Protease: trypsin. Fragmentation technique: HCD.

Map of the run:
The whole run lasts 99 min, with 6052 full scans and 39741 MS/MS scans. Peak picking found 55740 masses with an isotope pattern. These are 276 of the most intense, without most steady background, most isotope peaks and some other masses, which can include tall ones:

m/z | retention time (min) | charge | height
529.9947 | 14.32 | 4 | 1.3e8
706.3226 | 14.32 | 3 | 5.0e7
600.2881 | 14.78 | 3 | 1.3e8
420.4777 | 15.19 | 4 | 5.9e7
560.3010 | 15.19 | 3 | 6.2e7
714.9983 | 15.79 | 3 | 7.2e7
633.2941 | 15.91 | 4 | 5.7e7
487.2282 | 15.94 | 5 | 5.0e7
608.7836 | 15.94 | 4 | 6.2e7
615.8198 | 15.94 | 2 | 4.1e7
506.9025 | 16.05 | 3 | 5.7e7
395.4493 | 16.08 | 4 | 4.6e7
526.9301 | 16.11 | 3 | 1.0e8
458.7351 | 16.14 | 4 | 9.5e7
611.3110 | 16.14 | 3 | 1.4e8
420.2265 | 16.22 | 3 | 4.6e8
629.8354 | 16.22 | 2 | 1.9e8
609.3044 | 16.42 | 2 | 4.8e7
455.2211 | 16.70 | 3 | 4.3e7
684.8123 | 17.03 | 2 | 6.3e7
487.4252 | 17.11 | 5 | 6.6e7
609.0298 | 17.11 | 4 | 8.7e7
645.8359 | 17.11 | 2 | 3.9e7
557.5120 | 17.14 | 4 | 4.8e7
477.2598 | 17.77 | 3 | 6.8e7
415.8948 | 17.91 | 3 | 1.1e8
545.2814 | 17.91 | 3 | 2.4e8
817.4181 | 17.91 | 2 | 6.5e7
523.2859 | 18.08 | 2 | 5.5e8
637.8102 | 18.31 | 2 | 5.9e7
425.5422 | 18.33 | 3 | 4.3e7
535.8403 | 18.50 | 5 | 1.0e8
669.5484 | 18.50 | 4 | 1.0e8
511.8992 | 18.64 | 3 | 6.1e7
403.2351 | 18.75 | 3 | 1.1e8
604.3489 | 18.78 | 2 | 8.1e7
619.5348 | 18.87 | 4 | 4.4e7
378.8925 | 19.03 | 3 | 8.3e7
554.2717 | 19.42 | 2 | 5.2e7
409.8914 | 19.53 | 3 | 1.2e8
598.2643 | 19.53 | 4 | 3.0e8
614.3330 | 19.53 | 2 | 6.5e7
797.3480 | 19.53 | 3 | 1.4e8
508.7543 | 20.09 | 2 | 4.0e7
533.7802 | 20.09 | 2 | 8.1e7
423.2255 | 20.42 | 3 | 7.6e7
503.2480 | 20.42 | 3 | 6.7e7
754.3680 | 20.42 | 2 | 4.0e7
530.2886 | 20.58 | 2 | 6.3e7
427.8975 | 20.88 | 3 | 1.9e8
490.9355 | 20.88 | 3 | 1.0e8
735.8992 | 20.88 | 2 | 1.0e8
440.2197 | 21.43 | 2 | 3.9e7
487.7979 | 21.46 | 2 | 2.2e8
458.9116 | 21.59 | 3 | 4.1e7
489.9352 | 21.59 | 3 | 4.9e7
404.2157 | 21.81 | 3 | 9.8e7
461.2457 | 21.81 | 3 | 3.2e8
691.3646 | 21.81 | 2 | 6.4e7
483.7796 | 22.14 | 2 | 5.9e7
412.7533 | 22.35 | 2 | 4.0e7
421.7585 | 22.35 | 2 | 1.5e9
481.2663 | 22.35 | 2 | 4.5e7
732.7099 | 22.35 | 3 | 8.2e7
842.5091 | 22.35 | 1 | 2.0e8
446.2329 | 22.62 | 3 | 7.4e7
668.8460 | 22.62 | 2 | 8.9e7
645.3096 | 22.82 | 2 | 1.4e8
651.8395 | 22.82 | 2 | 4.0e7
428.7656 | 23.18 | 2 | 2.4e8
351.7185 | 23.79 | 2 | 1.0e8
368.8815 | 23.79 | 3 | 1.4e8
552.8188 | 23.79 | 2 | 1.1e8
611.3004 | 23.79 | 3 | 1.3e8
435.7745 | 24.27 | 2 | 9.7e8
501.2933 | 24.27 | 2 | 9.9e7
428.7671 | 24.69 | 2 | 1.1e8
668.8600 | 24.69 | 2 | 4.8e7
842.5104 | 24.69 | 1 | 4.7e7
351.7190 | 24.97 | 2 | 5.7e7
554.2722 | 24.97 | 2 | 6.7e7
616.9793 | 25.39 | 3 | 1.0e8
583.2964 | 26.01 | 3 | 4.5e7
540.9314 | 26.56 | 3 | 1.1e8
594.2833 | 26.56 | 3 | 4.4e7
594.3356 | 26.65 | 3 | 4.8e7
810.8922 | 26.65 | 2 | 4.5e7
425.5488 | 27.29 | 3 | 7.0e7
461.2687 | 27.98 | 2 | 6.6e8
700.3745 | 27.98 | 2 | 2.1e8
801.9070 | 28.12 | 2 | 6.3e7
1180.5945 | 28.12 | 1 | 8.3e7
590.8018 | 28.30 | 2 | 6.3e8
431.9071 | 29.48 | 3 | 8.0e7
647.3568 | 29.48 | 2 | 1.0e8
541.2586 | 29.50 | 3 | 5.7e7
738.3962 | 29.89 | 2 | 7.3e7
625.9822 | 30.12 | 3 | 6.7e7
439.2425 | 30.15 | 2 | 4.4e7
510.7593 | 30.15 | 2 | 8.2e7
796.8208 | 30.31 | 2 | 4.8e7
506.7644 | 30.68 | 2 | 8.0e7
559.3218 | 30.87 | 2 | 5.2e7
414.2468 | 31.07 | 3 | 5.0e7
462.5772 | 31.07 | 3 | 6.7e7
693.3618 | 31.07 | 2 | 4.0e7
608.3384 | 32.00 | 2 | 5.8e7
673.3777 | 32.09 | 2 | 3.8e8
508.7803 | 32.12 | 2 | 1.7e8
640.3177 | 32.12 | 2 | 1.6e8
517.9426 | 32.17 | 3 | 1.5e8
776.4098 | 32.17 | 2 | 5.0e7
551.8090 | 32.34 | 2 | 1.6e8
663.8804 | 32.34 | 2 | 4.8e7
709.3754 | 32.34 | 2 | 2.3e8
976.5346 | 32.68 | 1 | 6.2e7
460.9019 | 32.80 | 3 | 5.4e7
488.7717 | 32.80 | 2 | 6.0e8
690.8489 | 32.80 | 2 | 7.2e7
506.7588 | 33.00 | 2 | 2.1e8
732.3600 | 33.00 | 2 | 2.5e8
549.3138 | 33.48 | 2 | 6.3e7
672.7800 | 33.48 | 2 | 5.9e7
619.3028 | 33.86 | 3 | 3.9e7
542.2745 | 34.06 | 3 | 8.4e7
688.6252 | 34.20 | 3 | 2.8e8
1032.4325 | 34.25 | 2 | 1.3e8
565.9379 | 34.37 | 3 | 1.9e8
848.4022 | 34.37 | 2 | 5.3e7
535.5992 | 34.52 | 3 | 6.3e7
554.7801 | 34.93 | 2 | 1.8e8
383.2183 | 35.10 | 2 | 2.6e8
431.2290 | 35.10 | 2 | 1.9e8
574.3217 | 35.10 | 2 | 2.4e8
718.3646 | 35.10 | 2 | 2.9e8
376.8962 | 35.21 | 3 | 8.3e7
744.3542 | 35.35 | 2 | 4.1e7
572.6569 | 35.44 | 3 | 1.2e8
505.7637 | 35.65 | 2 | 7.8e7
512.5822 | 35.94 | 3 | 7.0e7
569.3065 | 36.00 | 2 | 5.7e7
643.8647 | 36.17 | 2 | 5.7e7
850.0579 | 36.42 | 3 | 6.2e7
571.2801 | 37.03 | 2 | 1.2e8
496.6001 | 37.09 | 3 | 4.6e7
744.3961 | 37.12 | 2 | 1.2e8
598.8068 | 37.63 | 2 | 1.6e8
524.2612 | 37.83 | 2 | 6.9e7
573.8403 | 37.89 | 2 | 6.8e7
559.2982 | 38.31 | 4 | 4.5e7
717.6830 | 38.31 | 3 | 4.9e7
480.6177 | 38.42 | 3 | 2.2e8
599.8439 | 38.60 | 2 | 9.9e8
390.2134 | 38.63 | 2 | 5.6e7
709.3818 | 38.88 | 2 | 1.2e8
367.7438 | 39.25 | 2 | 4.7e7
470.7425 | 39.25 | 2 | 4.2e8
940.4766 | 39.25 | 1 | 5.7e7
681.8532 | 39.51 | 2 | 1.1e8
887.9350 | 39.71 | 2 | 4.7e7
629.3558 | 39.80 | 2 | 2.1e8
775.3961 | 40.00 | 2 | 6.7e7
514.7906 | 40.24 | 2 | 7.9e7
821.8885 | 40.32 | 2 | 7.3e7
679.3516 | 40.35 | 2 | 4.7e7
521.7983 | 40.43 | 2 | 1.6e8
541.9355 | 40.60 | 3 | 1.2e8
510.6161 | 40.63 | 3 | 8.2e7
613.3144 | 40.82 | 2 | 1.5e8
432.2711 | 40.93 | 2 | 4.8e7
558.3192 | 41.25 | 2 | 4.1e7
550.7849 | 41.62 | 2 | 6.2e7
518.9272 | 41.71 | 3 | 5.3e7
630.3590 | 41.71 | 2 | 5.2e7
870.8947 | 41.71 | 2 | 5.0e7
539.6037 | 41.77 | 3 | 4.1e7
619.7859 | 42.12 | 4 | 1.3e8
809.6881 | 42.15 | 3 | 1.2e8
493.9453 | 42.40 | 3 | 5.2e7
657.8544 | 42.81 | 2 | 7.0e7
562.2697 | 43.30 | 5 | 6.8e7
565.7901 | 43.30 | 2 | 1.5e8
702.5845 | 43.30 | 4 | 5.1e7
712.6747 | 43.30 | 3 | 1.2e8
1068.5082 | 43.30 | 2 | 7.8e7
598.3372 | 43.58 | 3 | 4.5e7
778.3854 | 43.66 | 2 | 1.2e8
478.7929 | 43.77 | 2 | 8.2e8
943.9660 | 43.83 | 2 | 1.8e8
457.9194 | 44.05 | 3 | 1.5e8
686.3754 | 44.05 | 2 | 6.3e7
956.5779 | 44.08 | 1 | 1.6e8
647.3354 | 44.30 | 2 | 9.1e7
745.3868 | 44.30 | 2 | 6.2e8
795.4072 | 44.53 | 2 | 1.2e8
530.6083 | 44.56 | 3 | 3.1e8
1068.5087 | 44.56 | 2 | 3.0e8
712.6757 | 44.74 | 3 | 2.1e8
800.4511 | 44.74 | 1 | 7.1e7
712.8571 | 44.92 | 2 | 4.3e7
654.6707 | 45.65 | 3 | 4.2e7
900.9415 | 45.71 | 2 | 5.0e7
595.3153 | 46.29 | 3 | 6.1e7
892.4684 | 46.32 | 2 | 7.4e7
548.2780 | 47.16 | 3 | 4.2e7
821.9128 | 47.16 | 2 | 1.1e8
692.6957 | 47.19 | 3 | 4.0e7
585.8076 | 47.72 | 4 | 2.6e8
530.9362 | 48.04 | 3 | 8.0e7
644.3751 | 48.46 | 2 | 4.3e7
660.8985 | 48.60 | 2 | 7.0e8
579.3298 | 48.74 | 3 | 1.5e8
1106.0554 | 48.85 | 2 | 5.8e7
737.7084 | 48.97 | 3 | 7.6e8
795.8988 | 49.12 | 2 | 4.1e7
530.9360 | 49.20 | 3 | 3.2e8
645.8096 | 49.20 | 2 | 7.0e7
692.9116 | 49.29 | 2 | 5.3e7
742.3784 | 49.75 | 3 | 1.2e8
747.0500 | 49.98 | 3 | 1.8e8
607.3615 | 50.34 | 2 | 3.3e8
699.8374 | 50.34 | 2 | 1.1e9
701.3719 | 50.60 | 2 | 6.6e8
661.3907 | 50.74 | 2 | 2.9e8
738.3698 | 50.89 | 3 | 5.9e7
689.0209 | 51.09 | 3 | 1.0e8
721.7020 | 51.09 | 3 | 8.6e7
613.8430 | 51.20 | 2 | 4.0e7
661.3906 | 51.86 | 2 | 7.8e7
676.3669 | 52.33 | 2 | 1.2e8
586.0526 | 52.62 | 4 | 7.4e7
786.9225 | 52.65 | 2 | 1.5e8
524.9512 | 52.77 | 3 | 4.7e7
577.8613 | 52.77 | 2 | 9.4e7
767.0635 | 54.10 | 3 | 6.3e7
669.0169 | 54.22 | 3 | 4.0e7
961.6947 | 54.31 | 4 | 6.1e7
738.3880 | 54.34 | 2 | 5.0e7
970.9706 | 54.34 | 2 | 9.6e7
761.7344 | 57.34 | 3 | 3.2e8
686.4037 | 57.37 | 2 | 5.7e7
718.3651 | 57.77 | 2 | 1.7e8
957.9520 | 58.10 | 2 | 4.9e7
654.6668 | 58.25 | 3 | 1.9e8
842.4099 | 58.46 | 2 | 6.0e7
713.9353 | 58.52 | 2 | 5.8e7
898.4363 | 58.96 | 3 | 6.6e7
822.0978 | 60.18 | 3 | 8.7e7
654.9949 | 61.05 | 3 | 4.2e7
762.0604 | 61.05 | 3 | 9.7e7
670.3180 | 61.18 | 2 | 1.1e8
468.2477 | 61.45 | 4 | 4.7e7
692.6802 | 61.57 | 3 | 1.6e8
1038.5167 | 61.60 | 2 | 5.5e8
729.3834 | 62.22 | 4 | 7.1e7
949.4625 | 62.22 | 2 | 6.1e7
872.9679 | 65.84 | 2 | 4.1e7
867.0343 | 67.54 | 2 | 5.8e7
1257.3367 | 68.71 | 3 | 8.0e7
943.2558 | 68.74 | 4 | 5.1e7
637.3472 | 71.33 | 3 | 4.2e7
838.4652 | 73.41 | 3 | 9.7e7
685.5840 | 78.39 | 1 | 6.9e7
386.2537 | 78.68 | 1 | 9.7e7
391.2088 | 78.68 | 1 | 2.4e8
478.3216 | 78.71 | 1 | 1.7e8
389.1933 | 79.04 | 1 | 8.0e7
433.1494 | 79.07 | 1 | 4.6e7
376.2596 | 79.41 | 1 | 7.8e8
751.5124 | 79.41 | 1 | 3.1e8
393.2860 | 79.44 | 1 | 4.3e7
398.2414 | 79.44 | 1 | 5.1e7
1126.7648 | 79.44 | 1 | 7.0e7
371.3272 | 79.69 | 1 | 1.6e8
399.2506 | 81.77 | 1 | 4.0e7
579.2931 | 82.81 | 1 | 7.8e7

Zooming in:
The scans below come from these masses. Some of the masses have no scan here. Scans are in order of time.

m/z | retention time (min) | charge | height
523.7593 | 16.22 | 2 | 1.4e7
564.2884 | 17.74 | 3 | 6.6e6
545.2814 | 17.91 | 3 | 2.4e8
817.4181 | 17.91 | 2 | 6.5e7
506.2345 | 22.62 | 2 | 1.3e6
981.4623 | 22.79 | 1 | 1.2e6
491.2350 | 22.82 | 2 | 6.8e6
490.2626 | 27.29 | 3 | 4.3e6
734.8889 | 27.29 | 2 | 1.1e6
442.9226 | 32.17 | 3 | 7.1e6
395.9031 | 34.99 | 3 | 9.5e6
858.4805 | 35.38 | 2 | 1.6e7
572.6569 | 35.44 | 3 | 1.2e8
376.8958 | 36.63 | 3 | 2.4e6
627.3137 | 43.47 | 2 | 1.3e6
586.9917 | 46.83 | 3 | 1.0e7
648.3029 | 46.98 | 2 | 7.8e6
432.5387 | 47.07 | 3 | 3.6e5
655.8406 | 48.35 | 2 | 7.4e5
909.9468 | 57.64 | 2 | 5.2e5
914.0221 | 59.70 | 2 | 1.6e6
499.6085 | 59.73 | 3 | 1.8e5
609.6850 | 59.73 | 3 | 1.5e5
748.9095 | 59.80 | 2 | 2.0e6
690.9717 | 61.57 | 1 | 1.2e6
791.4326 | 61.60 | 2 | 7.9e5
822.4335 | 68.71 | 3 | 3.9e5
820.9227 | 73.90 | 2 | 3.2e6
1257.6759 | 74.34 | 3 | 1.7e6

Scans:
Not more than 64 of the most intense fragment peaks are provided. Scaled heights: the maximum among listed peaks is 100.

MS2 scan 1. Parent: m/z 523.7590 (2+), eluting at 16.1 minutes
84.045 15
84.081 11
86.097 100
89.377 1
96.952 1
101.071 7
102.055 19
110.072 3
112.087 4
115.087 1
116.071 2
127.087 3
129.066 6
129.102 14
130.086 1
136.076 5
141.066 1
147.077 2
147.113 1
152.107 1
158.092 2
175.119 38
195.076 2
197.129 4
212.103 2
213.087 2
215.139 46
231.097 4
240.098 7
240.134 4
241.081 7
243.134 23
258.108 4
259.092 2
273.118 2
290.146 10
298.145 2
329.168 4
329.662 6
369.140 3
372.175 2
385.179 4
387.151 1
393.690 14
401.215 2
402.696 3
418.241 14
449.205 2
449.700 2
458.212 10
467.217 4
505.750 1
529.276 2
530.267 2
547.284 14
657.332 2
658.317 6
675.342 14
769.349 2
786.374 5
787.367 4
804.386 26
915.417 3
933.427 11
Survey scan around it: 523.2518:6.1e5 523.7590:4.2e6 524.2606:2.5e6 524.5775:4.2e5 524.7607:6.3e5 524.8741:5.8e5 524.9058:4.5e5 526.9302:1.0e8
Matched peaks: 175.119 -> y(1)+ +R | 290.146 -> y(2)+ +D | 418.241 -> y(3)+ +K | 547.284 -> y(4)+ +E | 675.342 -> y(5)+ +Q | 804.386 -> y(6)+ +E | 402.696 -> y(6)++ | 933.427 -> y(7)+ +E | 467.217 -> y(7)++ | 243.134 -> b(2)+ +LE | 372.175 -> b(3)+ +E | 158.092 -> y(1)-NH3+ | 273.118 -> y(2)-NH3+ | 401.215 -> y(3)-NH3+ | 529.276 -> y(4)-H2O+ | 657.332 -> y(5)-H2O+ | 658.317 -> y(5)-NH3+ | 329.168 -> y(5)-H2O++ | 329.662 -> y(5)-NH3++ | 786.374 -> y(6)-H2O+ | 393.690 -> y(6)-H2O++ | 915.417 -> y(7)-H2O+ | 458.212 -> y(7)-H2O++ | 215.139 -> a(2)+ | 231.097 -> EE-CO internal | 240.098 -> EQ-H2O internal | 241.081 -> EE-H2O internal | 258.108 -> EQ internal | 259.092 -> EE internal | 369.140 -> EEQ-H2O internal | 387.151 -> EEQ internal | 84.045 -> immonium E-H2O | 84.081 -> immonium K-NH3 | 86.097 -> immonium L/I | 101.071 -> immonium Q | 102.055 -> immonium E | 112.087 -> immonium R-NH3
Rank 1: LEEQEKDR, probability 99%

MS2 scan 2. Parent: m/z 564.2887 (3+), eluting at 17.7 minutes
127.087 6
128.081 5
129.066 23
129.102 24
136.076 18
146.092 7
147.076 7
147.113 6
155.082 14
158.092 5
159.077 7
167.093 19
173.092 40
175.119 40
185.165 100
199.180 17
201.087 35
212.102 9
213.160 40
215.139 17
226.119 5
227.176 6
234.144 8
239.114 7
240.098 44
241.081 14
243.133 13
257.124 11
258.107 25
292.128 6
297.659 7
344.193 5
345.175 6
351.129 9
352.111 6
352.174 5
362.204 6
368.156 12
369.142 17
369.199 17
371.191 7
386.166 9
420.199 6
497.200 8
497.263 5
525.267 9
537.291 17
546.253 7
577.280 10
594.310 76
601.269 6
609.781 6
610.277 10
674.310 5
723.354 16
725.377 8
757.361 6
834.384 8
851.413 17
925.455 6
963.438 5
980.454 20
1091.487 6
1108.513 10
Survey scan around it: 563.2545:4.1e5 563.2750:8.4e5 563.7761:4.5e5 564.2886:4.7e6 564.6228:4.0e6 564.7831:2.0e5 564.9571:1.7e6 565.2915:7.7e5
Matched peaks: 175.119 -> y(1)+ +R | 369.199 -> y(2)+ +H[+57.0215] | 497.263 -> y(3)+ +Q | 594.310 -> y(4)+ +P | 297.659 -> y(4)++ | 723.354 -> y(5)+ +E | 851.413 -> y(6)+ +Q | 980.454 -> y(7)+ +E | 1108.513 -> y(8)+ +Q | 213.160 -> b(2)+ +VL | 158.092 -> y(1)-NH3+ | 352.174 -> y(2)-NH3+ | 577.280 -> y(4)-NH3+ | 834.384 -> y(6)-NH3+ | 1091.487 -> y(8)-NH3+ | 609.781 -> y(9)-H2O++ | 610.277 -> y(9)-NH3++ | 674.310 -> y(10)-H2O++ | 185.165 -> a(2)+ | 199.180 -> LL-CO internal | 215.139 -> LE-CO internal | 226.119 -> PQ internal | 227.176 -> LL internal | 240.098 -> EQ-H2O internal | 243.133 -> LE internal | 257.124 -> QQ internal | 258.107 -> EQ internal | 368.156 -> EQQ-H2O internal | 371.191 -> LEQ internal | 386.166 -> EQQ internal | 420.199 -> PQH[+57.0215] internal
Rank 1: VLLEQQEQEPQH[+57.0215]R, probability 90%

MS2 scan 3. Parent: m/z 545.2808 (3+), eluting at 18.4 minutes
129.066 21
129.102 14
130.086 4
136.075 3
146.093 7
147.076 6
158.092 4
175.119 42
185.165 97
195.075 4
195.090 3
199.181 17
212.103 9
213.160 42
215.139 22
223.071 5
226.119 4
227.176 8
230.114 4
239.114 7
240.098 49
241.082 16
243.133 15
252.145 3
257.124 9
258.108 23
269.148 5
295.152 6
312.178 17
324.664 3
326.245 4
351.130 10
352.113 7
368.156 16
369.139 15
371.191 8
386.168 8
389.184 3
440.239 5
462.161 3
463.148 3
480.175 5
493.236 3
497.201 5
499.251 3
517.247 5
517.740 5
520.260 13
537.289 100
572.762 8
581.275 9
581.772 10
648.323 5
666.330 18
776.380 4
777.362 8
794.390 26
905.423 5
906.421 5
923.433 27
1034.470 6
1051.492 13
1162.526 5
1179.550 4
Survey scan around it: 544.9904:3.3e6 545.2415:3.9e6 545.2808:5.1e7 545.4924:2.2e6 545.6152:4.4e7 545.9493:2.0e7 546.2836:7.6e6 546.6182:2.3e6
Against scan 2, the neutral mass is about 57.02 Da lighter. Recurring here: that scan's b(2)+ and y(1)+. Shifted by that mass, divided by the ion's charge: scan 2's y(2)+ to 312.178, y(3)+ to 440.239, y(4)+ to 537.289, y(4)++ to 269.148, y(5)+ to 666.330.
Matched peaks: 175.119 -> y(1)+ +R | 312.178 -> y(2)+ +H | 440.239 -> y(3)+ +Q | 537.289 -> y(4)+ +P | 269.148 -> y(4)++ | 666.330 -> y(5)+ +E | 794.390 -> y(6)+ +Q | 923.433 -> y(7)+ +E | 1051.492 -> y(8)+ +Q | 1179.550 -> y(9)+ +Q | 213.160 -> b(2)+ +VL | 326.245 -> b(3)+ +L | 158.092 -> y(1)-NH3+ | 295.152 -> y(2)-NH3+ | 520.260 -> y(4)-NH3+ | 648.323 -> y(5)-H2O+ | 324.664 -> y(5)-H2O++ | 776.380 -> y(6)-H2O+ | 777.362 -> y(6)-NH3+ | 389.184 -> y(6)-NH3++ | 905.423 -> y(7)-H2O+ | 1034.470 -> y(8)-NH3+ | 517.247 -> y(8)-H2O++ | 517.740 -> y(8)-NH3++ | 1162.526 -> y(9)-NH3+ | 581.275 -> y(9)-H2O++ | 185.165 -> a(2)+ | 199.181 -> LL-CO internal | 215.139 -> LE-CO internal | 226.119 -> PQ internal | 227.176 -> LL internal | 230.114 -> EQ-CO internal | 240.098 -> EQ-H2O internal | 243.133 -> LE internal | 257.124 -> QQ internal | 258.108 -> EQ internal | 368.156 -> EQQ-H2O internal | 371.191 -> LEQ internal | 386.168 -> EQQ internal | 499.251 -> LEQQ internal | 581.772 -> y(9)-H2O++ M+1 | 906.421 -> y(7)-H2O+ M+1
Rank 1: VLLEQQEQEPQHR, probability 99%

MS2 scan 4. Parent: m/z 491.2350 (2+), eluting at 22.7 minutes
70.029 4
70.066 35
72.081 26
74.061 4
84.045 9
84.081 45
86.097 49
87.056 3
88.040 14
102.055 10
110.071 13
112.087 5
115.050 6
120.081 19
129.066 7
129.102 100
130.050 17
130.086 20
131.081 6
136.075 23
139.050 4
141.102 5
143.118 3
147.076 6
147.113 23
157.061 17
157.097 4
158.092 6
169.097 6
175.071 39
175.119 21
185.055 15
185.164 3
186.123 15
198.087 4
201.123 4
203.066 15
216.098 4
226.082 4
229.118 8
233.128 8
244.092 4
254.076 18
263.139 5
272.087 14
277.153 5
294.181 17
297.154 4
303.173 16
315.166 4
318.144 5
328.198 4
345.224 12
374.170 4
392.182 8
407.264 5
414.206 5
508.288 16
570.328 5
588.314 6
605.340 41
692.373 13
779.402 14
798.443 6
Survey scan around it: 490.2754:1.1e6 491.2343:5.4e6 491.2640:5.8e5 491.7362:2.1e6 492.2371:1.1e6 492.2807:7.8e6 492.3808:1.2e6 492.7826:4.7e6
Matched peaks: 175.119 -> y(1)+ +R | 345.224 -> y(3)+ +GL | 508.288 -> y(4)+ +Y | 605.340 -> y(5)+ +P | 303.173 -> y(5)++ | 692.373 -> y(6)+ +S | 779.402 -> y(7)+ +S | 203.066 -> b(2)+ +DS | 158.092 -> y(1)-NH3+ | 328.198 -> y(3)-NH3+ | 588.314 -> y(5)-NH3+ | 185.055 -> b(2)-H2O+ | 272.087 -> b(3)-H2O+ | 88.040 -> a(1)+ | 175.071 -> a(2)+ | 318.144 -> PYG internal | 70.066 -> immonium P | 86.097 -> immonium L/I | 112.087 -> immonium R-NH3 | 136.075 -> immonium Y
Rank 1: DSSSPYGLR, probability 99%

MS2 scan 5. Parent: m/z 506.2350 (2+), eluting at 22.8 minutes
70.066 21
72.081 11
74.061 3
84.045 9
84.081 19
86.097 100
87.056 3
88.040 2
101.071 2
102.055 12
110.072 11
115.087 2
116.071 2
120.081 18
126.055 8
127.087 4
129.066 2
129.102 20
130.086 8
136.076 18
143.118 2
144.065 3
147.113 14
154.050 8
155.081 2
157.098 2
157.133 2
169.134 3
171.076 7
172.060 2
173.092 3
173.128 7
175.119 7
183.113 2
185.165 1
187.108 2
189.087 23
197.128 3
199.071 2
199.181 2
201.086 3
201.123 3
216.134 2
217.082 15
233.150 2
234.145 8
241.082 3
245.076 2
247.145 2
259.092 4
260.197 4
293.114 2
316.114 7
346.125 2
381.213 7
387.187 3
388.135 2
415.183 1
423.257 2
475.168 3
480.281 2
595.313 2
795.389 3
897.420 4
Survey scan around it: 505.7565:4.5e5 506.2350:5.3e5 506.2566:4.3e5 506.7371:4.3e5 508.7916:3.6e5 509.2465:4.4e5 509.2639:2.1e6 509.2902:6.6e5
Matched peaks: 147.113 -> y(1)+ +K | 234.145 -> y(2)+ +S | 381.213 -> y(3)+ +F | 480.281 -> y(4)+ +V | 595.313 -> y(5)+ +D | 795.389 -> y(7)+ +AE | 217.082 -> b(2)+ +SE | 129.102 -> y(1)-H2O+ | 130.086 -> y(1)-NH3+ | 216.134 -> y(2)-H2O+ | 199.071 -> b(2)-H2O+ | 189.087 -> a(2)+ | 316.114 -> AED internal | 415.183 -> AEDV internal | 72.081 -> immonium V | 84.045 -> immonium E-H2O | 84.081 -> immonium K-NH3 | 88.040 -> immonium D | 102.055 -> immonium E | 120.081 -> immonium F
Rank 1: SEAEDVFSK, probability 99%

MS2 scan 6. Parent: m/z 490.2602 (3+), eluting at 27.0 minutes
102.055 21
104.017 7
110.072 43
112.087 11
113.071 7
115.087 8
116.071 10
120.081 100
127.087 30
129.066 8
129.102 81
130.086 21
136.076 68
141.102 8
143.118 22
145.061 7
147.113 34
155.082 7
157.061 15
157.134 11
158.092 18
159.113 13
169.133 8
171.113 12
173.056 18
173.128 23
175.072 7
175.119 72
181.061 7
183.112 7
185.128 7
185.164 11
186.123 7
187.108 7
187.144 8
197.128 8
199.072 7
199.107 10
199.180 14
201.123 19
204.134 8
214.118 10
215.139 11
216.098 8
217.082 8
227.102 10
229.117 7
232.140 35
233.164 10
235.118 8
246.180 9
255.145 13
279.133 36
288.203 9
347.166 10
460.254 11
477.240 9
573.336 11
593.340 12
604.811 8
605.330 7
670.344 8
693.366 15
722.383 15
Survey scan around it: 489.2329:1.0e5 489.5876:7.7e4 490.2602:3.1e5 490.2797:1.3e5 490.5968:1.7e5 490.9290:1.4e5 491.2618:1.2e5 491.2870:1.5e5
Matched peaks: 175.119 -> y(1)+ +R | 232.140 -> y(2)+ +G | 347.166 -> y(3)+ +D | 460.254 -> y(4)+ +L | 573.336 -> y(5)+ +L | 670.344 -> b(6)+ | 158.092 -> y(1)-NH3+ | 102.055 -> immonium E | 112.087 -> immonium R-NH3
Rank 1: KPVDETPELLDGR, probability 99%

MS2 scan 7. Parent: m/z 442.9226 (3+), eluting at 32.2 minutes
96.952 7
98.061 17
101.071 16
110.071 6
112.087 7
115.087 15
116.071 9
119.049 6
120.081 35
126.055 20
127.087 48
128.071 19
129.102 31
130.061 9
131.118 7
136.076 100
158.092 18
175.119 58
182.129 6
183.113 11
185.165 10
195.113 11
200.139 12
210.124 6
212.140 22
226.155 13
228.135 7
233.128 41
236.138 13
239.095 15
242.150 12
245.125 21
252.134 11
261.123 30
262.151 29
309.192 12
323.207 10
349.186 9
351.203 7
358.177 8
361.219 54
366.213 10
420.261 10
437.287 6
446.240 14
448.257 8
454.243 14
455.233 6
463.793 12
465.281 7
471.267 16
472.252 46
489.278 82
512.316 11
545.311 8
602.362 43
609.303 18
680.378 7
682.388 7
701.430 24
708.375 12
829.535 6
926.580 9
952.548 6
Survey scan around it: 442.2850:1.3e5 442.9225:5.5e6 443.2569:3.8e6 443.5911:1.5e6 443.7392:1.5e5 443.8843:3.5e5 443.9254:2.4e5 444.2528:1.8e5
Matched peaks: 472.252 -> y(4)+ | 261.123 -> b(2)+ +M[+15.9949]L | 446.240 -> b(4)+ +GK | 952.548 -> b(8)+ | 129.102 -> y(1)-H2O+ | 358.177 -> y(3)-NH3+ | 455.233 -> y(4)-NH3+ | 708.375 -> y(6)-NH3+ | 233.128 -> a(2)+ | 112.087 -> immonium R-NH3
Rank 1: M[+15.9949]LGKRPRPPMK, probability 50% / LSLNPPRTSSVR, probability 5% / something else, probability 45%
Another sequence also explains some of the peaks.

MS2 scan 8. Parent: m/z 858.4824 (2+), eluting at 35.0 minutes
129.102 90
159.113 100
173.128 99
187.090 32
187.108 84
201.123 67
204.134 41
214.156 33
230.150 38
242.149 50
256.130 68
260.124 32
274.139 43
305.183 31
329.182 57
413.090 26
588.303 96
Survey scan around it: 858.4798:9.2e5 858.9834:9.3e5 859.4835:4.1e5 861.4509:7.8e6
Matched peaks: 204.134 -> y(2)+ +GK | 305.183 -> y(3)+ +T | 588.303 -> y(6)+ +PDA | 187.108 -> b(2)+ +SV | 274.139 -> b(3)+ +S | 129.102 -> y(1)-H2O+ | 256.130 -> b(3)-H2O+ | 159.113 -> a(2)+ | 173.128 -> SL-CO internal | 201.123 -> SL internal | 214.156 -> LQ-CO internal | 230.150 -> TK internal | 242.149 -> LQ internal | 260.124 -> SAT internal | 329.182 -> SLQ internal
Rank 1: SVSLQLISATKPDATGK, probability 75% / something else, probability 25%

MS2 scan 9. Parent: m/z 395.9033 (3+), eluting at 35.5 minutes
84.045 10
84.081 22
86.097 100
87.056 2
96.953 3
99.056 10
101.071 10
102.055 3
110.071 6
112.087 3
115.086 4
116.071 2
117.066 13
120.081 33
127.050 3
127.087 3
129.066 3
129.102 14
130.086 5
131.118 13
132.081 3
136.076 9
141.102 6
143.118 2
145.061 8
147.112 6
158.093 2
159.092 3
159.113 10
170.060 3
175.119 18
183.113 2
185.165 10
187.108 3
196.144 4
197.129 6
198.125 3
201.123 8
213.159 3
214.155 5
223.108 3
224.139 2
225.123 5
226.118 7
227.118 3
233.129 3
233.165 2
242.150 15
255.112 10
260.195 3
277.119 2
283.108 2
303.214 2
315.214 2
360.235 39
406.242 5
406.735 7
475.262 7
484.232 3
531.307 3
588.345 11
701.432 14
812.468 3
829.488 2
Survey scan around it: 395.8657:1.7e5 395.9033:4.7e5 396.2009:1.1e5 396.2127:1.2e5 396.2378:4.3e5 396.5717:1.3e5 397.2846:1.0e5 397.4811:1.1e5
Matched peaks: 175.119 -> y(1)+ +R | 360.235 -> y(2)+ +K[+57.0215] | 475.262 -> y(3)+ +D | 588.345 -> y(4)+ +L | 701.432 -> y(5)+ +I | 829.488 -> y(6)+ +Q | 145.061 -> b(2)+ +GS | 158.093 -> y(1)-NH3+ | 812.468 -> y(6)-NH3+ | 406.242 -> y(6)-H2O++ | 406.735 -> y(6)-NH3++ | 127.050 -> b(2)-H2O+ | 226.118 -> b(3)-H2O+ | 117.066 -> a(2)+ | 159.113 -> SV-CO internal | 185.165 -> VL-CO internal | 187.108 -> SV internal | 213.159 -> VL internal | 214.155 -> LQ-CO internal | 242.150 -> LQ internal | 84.045 -> immonium Q-NH3 | 86.097 -> immonium L/I | 101.071 -> immonium Q | 112.087 -> immonium R-NH3
Rank 1: GSVLQILDK[+57.0215]R, probability 75% / something else, probability 25%

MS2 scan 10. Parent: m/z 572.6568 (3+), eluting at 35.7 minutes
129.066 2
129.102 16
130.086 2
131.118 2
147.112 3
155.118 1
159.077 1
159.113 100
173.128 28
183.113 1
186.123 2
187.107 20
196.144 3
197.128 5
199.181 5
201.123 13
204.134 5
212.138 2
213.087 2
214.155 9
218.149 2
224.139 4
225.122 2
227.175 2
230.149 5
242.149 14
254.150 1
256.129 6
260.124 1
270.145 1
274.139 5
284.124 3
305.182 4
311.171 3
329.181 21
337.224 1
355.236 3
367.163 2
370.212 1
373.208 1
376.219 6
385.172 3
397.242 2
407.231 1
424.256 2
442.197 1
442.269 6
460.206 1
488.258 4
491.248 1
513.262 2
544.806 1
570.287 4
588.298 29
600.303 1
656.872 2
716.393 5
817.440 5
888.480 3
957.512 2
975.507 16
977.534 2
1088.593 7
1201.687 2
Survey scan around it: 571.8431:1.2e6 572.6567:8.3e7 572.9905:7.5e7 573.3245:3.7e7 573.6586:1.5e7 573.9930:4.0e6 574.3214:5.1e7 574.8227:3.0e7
Matched peaks: 147.112 -> y(1)+ +K | 204.134 -> y(2)+ +G | 305.182 -> y(3)+ +T | 376.219 -> y(4)+ +A | 491.248 -> y(5)+ +D | 588.298 -> y(6)+ +P | 716.393 -> y(7)+ +K | 817.440 -> y(8)+ +T | 888.480 -> y(9)+ +A | 975.507 -> y(10)+ +S | 488.258 -> y(10)++ | 1088.593 -> y(11)+ +I | 544.806 -> y(11)++ | 1201.687 -> y(12)+ +L | 187.107 -> b(2)+ +SV | 274.139 -> b(3)+ +S | 129.102 -> y(1)-H2O+ | 130.086 -> y(1)-NH3+ | 186.123 -> y(2)-H2O+ | 570.287 -> y(6)-H2O+ | 256.129 -> b(3)-H2O+ | 159.113 -> a(2)+ | 159.077 -> SA internal | 173.128 -> SL-CO internal | 183.113 -> SL-H2O internal | 199.181 -> LI-CO internal | 201.123 -> SL internal | 212.138 -> TK-H2O internal | 213.087 -> PD internal | 214.155 -> LQ-CO internal | 227.175 -> LI internal | 230.149 -> TK internal | 242.149 -> LQ internal | 260.124 -> SAT internal | 284.124 -> PDA internal | 311.171 -> SLQ-H2O internal | 329.181 -> SLQ internal | 355.236 -> LQL internal | 373.208 -> ISAT internal | 385.172 -> PDAT internal | 442.269 -> SLQL internal
Rank 1: SVSLQLISATKPDATGK, probability 99%

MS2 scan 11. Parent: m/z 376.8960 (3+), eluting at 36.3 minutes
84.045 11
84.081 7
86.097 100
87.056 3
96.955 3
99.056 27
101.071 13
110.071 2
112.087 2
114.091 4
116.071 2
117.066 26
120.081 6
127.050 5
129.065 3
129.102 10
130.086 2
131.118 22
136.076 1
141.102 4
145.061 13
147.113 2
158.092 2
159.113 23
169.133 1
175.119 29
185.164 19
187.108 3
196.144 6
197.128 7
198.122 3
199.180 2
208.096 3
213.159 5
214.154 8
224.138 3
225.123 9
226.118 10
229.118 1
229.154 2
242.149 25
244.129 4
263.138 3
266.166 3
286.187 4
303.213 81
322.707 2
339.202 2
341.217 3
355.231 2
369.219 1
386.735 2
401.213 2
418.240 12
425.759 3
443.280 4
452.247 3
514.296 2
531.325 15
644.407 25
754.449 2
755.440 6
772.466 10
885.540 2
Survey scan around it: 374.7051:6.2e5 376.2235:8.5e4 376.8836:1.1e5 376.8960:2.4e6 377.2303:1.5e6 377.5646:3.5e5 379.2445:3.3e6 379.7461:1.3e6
Matched peaks: 175.119 -> y(1)+ +R | 303.213 -> y(2)+ +K | 418.240 -> y(3)+ +D | 531.325 -> y(4)+ +L | 266.166 -> y(4)++ | 644.407 -> y(5)+ +I | 322.707 -> y(5)++ | 772.466 -> y(6)+ +Q | 386.735 -> y(6)++ | 443.280 -> y(7)++ +L | 145.061 -> b(2)+ +GS | 244.129 -> b(3)+ +V | 158.092 -> y(1)-NH3+ | 286.187 -> y(2)-NH3+ | 401.213 -> y(3)-NH3+ | 514.296 -> y(4)-NH3+ | 754.449 -> y(6)-H2O+ | 755.440 -> y(6)-NH3+ | 127.050 -> b(2)-H2O+ | 226.118 -> b(3)-H2O+ | 339.202 -> b(4)-H2O+ | 117.066 -> a(2)+ | 159.113 -> SV-CO internal | 185.164 -> VL-CO internal | 187.108 -> SV internal | 213.159 -> VL internal | 214.154 -> LQ-CO internal | 229.118 -> LD internal | 242.149 -> LQ internal | 341.217 -> VLQ internal | 355.231 -> LQI internal | 84.045 -> immonium Q-NH3 | 84.081 -> immonium K-NH3 | 86.097 -> immonium L/I | 101.071 -> immonium Q | 112.087 -> immonium R-NH3
Rank 1: GSVLQILDKR, probability 99%

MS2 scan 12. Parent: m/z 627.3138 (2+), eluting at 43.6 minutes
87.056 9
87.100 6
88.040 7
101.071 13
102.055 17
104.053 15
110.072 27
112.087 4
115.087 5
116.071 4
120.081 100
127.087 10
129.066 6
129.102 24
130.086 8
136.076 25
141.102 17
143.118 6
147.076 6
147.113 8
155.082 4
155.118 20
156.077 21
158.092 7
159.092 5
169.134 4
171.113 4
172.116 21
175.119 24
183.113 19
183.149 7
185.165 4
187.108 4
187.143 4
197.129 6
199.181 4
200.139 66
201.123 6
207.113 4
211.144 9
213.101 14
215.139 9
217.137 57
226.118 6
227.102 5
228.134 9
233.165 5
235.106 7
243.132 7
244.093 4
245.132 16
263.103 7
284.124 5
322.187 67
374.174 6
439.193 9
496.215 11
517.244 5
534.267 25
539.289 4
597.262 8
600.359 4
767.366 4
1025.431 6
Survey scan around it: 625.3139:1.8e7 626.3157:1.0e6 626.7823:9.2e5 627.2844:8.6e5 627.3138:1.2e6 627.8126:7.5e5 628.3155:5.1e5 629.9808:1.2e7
Matched peaks: 156.077 -> y(1)+ +H | 213.101 -> y(2)+ +G | 439.193 -> y(4)+ +PE | 496.215 -> y(5)+ +G | 597.262 -> y(6)+ +T | 767.366 -> y(8)+ +GI | 245.132 -> b(2)+ +MI | 374.174 -> b(3)+ +E | 217.137 -> a(2)+ | 284.124 -> GPE internal | 102.055 -> immonium E | 104.053 -> immonium M | 110.072 -> immonium H
Rank 1: MIELGITGPEGH, probability 95%

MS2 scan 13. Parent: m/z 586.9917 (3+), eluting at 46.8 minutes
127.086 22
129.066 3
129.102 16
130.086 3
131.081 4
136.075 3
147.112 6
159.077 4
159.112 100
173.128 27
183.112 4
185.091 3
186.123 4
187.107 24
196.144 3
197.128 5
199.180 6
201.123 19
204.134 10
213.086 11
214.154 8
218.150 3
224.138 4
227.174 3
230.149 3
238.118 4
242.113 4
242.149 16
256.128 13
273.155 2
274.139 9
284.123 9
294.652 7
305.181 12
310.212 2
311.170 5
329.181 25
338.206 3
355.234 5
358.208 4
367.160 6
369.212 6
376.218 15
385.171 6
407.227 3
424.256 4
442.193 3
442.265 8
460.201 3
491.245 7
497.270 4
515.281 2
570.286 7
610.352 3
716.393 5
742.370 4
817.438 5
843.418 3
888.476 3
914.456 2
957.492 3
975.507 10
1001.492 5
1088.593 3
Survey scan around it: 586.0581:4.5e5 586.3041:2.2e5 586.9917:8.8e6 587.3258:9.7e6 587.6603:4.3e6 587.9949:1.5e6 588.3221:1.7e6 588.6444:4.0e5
Matched peaks: no assignments
Rank 1: no confident match

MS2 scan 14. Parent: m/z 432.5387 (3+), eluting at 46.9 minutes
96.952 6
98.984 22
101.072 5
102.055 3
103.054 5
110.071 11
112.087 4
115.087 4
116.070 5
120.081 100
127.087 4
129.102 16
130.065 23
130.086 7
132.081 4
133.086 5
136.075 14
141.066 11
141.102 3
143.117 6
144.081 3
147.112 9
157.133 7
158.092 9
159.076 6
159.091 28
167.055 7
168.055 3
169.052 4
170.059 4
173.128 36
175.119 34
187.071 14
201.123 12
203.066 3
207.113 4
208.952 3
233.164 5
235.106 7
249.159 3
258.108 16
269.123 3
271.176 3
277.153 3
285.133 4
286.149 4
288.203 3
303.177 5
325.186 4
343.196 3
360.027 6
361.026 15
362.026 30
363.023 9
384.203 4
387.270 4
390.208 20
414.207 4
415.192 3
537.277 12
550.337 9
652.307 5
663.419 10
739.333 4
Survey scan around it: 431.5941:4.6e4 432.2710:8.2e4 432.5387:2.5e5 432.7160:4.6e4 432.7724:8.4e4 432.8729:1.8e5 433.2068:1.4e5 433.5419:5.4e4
Matched peaks: 175.119 -> y(1)+ +R | 303.177 -> y(2)+ +Q | 390.208 -> y(3)+ +S | 537.277 -> y(4)+ +F | 652.307 -> y(5)+ +D | 739.333 -> y(6)+ +S | 187.071 -> b(2)+ +AD | 258.108 -> b(3)+ +A | 158.092 -> y(1)-NH3+ | 286.149 -> y(2)-NH3+ | 159.076 -> a(2)+ | 101.072 -> immonium Q | 112.087 -> immonium R-NH3 | 120.081 -> immonium F | 159.091 -> immonium W
Rank 1: ADAIWSDFSQR, probability 99%

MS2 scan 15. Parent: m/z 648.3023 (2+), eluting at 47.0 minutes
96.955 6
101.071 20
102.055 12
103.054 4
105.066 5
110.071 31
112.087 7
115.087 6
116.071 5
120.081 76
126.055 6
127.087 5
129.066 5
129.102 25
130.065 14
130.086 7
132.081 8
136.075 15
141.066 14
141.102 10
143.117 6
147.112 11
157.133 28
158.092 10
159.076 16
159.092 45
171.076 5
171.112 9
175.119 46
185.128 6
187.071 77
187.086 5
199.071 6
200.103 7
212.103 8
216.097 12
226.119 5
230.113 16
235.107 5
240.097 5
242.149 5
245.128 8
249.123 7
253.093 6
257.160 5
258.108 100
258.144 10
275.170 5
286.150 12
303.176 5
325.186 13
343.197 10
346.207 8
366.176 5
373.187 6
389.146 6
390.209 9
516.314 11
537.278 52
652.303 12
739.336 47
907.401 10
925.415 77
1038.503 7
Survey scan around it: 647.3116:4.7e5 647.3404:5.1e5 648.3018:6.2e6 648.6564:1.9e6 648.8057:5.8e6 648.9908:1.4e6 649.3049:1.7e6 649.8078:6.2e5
Same neutral mass as scan 14, in a different charge state and at about the same time. The peaks in common include scan 14's b(2)+, b(3)+, y(1)+, y(2)+, y(3)+, y(4)+, y(5)+ and y(6)+.
Matched peaks: 175.119 -> y(1)+ +R | 303.176 -> y(2)+ +Q | 390.209 -> y(3)+ +S | 537.278 -> y(4)+ +F | 652.303 -> y(5)+ +D | 739.336 -> y(6)+ +S | 925.415 -> y(7)+ +W | 1038.503 -> y(8)+ +I | 187.071 -> b(2)+ +AD | 258.108 -> b(3)+ +A | 158.092 -> y(1)-NH3+ | 286.150 -> y(2)-NH3+ | 373.187 -> y(3)-NH3+ | 907.401 -> y(7)-H2O+ | 240.097 -> b(3)-H2O+ | 159.076 -> a(2)+ | 230.113 -> a(3)+ | 157.133 -> AI-CO internal | 185.128 -> AI internal | 216.097 -> SQ internal | 235.107 -> FS internal | 389.146 -> WSD internal | 101.071 -> immonium Q | 112.087 -> immonium R-NH3 | 120.081 -> immonium F | 159.092 -> immonium W
Rank 1: ADAIWSDFSQR, probability 99%

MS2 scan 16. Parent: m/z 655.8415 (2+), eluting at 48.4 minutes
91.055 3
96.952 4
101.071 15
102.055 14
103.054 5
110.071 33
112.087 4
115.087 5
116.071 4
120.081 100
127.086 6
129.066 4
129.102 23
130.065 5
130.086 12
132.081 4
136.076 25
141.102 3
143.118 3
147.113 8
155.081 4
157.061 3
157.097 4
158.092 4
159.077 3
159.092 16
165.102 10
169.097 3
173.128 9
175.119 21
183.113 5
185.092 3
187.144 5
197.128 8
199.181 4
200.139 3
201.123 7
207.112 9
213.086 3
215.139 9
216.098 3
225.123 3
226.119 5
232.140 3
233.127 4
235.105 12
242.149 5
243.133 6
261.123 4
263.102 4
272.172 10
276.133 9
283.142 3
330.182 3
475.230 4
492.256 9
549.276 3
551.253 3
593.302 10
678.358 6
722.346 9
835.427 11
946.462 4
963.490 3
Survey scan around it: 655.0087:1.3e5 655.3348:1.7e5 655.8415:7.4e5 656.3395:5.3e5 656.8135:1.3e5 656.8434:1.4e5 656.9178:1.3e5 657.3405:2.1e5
Matched peaks: 175.119 -> y(1)+ +R | 232.140 -> y(2)+ +G | 492.256 -> y(4)+ +PY | 593.302 -> y(5)+ +T | 722.346 -> y(6)+ +E | 835.427 -> y(7)+ +L | 963.490 -> y(8)+ +Q | 201.123 -> b(2)+ +LS | 158.092 -> y(1)-NH3+ | 475.230 -> y(4)-NH3+ | 946.462 -> y(8)-NH3+ | 183.113 -> b(2)-H2O+ | 330.182 -> b(3)-H2O+ | 173.128 -> a(2)+ | 215.139 -> LE-CO internal | 225.123 -> LE-H2O internal | 233.127 -> PY-CO internal | 242.149 -> QL internal | 243.133 -> LE internal | 261.123 -> PY internal | 276.133 -> FQ internal | 101.071 -> immonium Q | 102.055 -> immonium E | 112.087 -> immonium R-NH3 | 120.081 -> immonium F | 136.076 -> immonium Y
Rank 1: LSFQLETPYGR, probability 99%

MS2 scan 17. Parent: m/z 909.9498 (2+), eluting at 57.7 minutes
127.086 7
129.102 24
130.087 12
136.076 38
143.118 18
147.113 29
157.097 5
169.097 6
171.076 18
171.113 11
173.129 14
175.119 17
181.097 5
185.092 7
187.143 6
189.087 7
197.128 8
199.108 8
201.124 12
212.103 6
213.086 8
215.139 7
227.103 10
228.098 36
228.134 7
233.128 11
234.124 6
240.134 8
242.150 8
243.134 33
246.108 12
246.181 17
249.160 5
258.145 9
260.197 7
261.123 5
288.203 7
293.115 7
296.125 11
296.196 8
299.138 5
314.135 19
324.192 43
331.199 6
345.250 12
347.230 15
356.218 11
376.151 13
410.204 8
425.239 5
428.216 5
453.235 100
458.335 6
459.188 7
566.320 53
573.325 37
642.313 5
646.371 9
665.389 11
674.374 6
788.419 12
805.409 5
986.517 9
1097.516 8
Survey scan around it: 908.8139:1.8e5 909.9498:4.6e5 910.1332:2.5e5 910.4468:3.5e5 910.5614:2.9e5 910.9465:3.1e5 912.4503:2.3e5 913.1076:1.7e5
Matched peaks: 147.113 -> y(1)+ +K | 260.197 -> y(2)+ +L | 347.230 -> y(3)+ +S | 573.325 -> y(5)+ +PE | 674.374 -> y(6)+ +T | 805.409 -> y(7)+ +M | 1097.516 -> y(9)+ +YE | 189.087 -> b(2)+ +ST | 246.108 -> b(3)+ +G | 129.102 -> y(1)-H2O+ | 130.087 -> y(1)-NH3+ | 171.076 -> b(2)-H2O+ | 228.098 -> b(3)-H2O+ | 428.216 -> b(5)-H2O+ | 240.134 -> GIS-H2O internal | 258.145 -> GIS internal | 296.125 -> PES-H2O internal | 314.135 -> PES internal | 459.188 -> EMTP internal | 136.076 -> immonium Y
Rank 1: STGISLYYEMTPESLK, probability 99%

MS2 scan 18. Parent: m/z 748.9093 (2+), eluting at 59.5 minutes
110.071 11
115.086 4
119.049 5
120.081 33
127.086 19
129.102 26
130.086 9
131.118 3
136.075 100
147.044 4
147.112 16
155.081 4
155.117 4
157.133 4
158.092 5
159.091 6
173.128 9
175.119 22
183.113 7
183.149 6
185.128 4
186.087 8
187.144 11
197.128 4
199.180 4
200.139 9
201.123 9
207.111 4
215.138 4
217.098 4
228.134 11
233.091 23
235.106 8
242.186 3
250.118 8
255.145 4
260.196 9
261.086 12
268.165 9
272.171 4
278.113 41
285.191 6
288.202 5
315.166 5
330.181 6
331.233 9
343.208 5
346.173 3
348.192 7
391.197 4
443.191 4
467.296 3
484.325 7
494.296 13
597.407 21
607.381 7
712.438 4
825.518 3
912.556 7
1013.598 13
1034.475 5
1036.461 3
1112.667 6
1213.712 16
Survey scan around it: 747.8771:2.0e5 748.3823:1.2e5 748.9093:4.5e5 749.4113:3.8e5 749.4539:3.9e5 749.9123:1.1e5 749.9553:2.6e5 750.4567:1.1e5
Matched peaks: 147.112 -> y(1)+ +K | 260.196 -> y(2)+ +L | 331.233 -> y(3)+ +A | 494.296 -> y(4)+ +Y | 607.381 -> y(5)+ +I | 278.113 -> b(2)+ +YN | 391.197 -> b(3)+ +L | 129.102 -> y(1)-H2O+ | 130.086 -> y(1)-NH3+ | 242.186 -> y(2)-H2O+ | 261.086 -> b(2)-NH3+ | 250.118 -> a(2)+ | 315.166 -> NSI internal | 348.192 -> IYA internal | 136.075 -> immonium Y
Rank 1: YNLNANSIIYALK, probability 50% / YNLNANSILYALK, probability 50%
Mass alone cannot separate the I and L versions.

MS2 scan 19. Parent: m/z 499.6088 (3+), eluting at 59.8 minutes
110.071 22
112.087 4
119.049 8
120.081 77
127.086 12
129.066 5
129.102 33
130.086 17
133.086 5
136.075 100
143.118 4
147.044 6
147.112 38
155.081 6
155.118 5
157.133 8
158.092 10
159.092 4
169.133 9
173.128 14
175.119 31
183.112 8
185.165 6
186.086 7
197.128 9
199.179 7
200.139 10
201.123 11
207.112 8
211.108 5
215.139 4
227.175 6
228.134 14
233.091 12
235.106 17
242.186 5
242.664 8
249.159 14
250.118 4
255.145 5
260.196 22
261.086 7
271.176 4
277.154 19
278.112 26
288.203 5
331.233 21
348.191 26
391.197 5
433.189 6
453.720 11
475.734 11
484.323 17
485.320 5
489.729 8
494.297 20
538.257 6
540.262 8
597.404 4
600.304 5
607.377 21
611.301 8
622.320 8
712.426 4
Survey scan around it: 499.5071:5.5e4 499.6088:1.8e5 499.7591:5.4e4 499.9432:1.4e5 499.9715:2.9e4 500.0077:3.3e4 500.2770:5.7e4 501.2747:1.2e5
Matched peaks: 147.112 -> y(1)+ +K | 260.196 -> y(2)+ +L | 331.233 -> y(3)+ +A | 494.297 -> y(4)+ +Y | 607.377 -> y(5)+ +I | 278.112 -> b(2)+ +YN | 391.197 -> b(3)+ +L | 129.102 -> y(1)-H2O+ | 130.086 -> y(1)-NH3+ | 242.186 -> y(2)-H2O+ | 261.086 -> b(2)-NH3+ | 250.118 -> a(2)+ | 348.191 -> IYA internal | 136.075 -> immonium Y
Rank 1: YNLNANSIIYALK, probability 50% / YNLNANSILYALK, probability 50%
Mass alone cannot separate the I and L versions.

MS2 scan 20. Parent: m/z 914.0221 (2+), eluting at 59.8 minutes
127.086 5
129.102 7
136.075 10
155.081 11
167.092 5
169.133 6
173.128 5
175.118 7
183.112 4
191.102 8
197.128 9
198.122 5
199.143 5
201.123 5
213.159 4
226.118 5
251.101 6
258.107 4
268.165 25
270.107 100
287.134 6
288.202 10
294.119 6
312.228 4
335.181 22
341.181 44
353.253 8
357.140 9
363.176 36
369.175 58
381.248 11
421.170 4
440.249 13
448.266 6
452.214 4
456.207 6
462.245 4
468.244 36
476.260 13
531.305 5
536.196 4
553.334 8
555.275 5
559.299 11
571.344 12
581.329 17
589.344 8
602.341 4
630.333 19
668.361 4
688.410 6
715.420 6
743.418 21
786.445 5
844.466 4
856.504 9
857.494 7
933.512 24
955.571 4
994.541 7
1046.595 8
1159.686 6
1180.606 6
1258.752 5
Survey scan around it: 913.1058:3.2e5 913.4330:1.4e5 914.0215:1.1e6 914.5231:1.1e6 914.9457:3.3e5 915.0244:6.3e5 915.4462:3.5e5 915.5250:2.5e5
Matched peaks: 191.102 -> y(2)+ +TA | 571.344 -> y(6)+ | 933.512 -> y(10)+ | 1046.595 -> y(11)+ +I | 1159.686 -> y(12)+ +I | 1258.752 -> y(13)+ +V | 201.123 -> b(2)+ +LS | 668.361 -> b(7)+ | 553.334 -> y(6)-H2O+ | 183.112 -> b(2)-H2O+ | 452.214 -> b(5)-H2O+ | 173.128 -> a(2)+
Rank 1: LSPGDVVIIPAGHPVAITA, probability 90%

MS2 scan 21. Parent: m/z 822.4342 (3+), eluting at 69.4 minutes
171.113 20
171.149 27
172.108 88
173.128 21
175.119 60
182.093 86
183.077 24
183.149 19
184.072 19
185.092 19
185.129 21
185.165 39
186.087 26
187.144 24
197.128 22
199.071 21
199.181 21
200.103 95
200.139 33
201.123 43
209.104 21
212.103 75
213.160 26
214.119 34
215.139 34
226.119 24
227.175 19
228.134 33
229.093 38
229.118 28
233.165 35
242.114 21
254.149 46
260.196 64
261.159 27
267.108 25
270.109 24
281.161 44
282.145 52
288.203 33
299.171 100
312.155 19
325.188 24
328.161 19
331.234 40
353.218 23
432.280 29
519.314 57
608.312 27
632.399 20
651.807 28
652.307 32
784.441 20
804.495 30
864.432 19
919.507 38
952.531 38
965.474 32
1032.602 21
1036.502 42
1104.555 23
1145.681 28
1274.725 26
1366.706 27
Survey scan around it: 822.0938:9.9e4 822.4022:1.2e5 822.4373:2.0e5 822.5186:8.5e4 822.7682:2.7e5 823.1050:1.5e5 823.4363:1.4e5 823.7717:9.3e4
Matched peaks: 260.196 -> y(2)+ +LK | 331.234 -> y(3)+ +A | 432.280 -> y(4)+ +T | 519.314 -> y(5)+ +S | 632.399 -> y(6)+ +I | 804.495 -> y(8)+ +TA | 919.507 -> y(9)+ +D | 1032.602 -> y(10)+ +I | 1145.681 -> y(11)+ +L | 1274.725 -> y(12)+ +E | 200.103 -> b(2)+ +QA | 299.171 -> b(3)+ +V | 182.093 -> b(2)-H2O+ | 183.077 -> b(2)-NH3+ | 281.161 -> b(3)-H2O+ | 282.145 -> b(3)-NH3+ | 608.312 -> b(6)-H2O+ | 965.474 -> b(9)-H2O+ | 1036.502 -> b(10)-H2O+ | 651.807 -> b(12)-H2O++ | 652.307 -> b(12)-NH3++ | 172.108 -> a(2)+ | 171.113 -> AV internal | 173.128 -> IS-CO internal | 185.129 -> AI internal | 199.181 -> LI-CO internal | 200.139 -> NL-CO internal | 201.123 -> IS internal | 209.104 -> AH internal | 214.119 -> VN internal | 227.175 -> LI internal | 228.134 -> NL internal | 229.093 -> NN internal | 229.118 -> ID internal | 267.108 -> HE internal | 328.161 -> VNN internal
Rank 1: QAVVNNLEDAHELIDTAISTALK, probability 99%

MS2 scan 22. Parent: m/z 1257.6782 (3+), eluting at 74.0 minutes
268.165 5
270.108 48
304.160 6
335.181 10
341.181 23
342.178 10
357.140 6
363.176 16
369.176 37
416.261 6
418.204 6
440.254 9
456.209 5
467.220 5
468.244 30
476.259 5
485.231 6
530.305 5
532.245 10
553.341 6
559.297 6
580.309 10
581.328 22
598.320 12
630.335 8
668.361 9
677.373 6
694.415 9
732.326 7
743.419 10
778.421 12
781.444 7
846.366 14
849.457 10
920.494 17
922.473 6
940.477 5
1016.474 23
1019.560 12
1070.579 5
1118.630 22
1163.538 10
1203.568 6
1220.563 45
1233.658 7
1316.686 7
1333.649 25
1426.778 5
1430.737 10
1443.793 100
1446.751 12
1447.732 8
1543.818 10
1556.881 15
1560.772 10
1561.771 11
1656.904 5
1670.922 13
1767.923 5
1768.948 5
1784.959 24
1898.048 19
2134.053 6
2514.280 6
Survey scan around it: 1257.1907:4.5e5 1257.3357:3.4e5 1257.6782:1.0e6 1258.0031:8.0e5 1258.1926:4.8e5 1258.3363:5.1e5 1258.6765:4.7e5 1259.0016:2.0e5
Matched peaks: no assignments
Rank 1: none found
Seems to contain ions of: LAGTSSVINNLPLDVVAATFNLQR, charge 2, m/z 1257.19; its peaks: 416.261 -> y(3)+ | 530.305 -> y(4)+ | 677.373 -> y(5)+ | 778.421 -> y(6)+ | 849.457 -> y(7)+ | 920.494 -> y(8)+ | 1019.560 -> y(9)+ | 1070.579 -> b(11)+ | 1118.630 -> y(10)+ | 1233.658 -> y(11)+ | 1443.793 -> y(13)+ | 1556.881 -> y(14)+ | 1670.922 -> y(15)+ | 1784.959 -> y(16)+ | 1898.048 -> y(17)+

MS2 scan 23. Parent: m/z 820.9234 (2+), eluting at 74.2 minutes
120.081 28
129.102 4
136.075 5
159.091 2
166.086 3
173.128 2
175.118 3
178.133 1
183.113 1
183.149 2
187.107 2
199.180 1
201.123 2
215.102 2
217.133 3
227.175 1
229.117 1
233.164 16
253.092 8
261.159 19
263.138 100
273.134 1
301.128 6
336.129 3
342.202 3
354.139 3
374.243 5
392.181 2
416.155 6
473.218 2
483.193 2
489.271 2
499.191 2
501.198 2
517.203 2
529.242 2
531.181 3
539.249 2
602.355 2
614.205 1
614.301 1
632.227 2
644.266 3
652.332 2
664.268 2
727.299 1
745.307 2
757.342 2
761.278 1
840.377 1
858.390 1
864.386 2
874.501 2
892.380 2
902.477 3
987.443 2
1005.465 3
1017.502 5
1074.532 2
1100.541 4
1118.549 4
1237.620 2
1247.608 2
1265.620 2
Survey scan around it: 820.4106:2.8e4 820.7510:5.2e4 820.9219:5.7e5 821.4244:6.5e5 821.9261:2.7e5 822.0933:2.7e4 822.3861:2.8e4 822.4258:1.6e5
Matched peaks: 166.086 -> y(1)+ +F | 263.138 -> y(2)+ +P | 261.159 -> b(2)+ +LF | 374.243 -> b(3)+ +I | 602.355 -> b(5)+ +LD | 902.477 -> b(7)+ +YH | 1017.502 -> b(8)+ +D | 1118.549 -> b(9)+ +T | 1265.620 -> b(10)+ +F | 1100.541 -> b(9)-H2O+ | 1247.608 -> b(10)-H2O+ | 233.164 -> a(2)+ | 1237.620 -> a(10)+ | 199.180 -> IL-CO internal | 201.123 -> LD-CO internal | 227.175 -> IL internal | 229.117 -> LD internal | 253.092 -> HD internal | 273.134 -> YH-CO internal | 301.128 -> YH internal | 336.129 -> HDT-H2O internal | 342.202 -> ILD internal | 354.139 -> HDT internal | 392.181 -> LDY internal | 416.155 -> DYH internal | 489.271 -> FILD internal | 517.203 -> YHDT internal | 529.242 -> LDYH internal | 531.181 -> DYHD internal | 120.081 -> immonium F | 136.075 -> immonium Y
Rank 1: LFILDYHDTFIPF, probability 99%

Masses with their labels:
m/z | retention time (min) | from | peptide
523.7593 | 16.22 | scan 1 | LEEQEKDR
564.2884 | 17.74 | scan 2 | VLLEQQEQEPQH[+57.0215]R
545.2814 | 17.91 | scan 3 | VLLEQQEQEPQHR
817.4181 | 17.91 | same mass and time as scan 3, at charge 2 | VLLEQQEQEPQHR
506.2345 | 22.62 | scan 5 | SEAEDVFSK
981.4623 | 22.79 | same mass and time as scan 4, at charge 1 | DSSSPYGLR
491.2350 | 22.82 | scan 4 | DSSSPYGLR
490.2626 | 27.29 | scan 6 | KPVDETPELLDGR
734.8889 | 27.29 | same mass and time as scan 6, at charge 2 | KPVDETPELLDGR
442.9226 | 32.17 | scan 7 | M[+15.9949]LGKRPRPPMK (only a guess)
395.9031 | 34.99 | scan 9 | GSVLQILDK[+57.0215]R (uncertain)
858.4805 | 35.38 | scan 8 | SVSLQLISATKPDATGK (uncertain)
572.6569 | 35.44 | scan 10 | SVSLQLISATKPDATGK
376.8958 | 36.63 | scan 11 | GSVLQILDKR
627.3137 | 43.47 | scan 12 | MIELGITGPEGH
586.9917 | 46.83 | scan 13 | unlabelled
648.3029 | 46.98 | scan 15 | ADAIWSDFSQR
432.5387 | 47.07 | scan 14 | ADAIWSDFSQR
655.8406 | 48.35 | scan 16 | LSFQLETPYGR
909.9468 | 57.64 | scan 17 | STGISLYYEMTPESLK
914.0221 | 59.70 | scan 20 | LSPGDVVIIPAGHPVAITA
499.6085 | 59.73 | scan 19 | YNLNANSIIYALK (I or L uncertain)
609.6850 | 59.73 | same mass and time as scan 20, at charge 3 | LSPGDVVIIPAGHPVAITA
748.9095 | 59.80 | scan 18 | YNLNANSIIYALK (I or L uncertain)
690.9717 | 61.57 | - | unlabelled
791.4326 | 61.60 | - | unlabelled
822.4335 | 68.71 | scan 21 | QAVVNNLEDAHELIDTAISTALK
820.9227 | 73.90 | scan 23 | LFILDYHDTFIPF
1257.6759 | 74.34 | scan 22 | unlabelled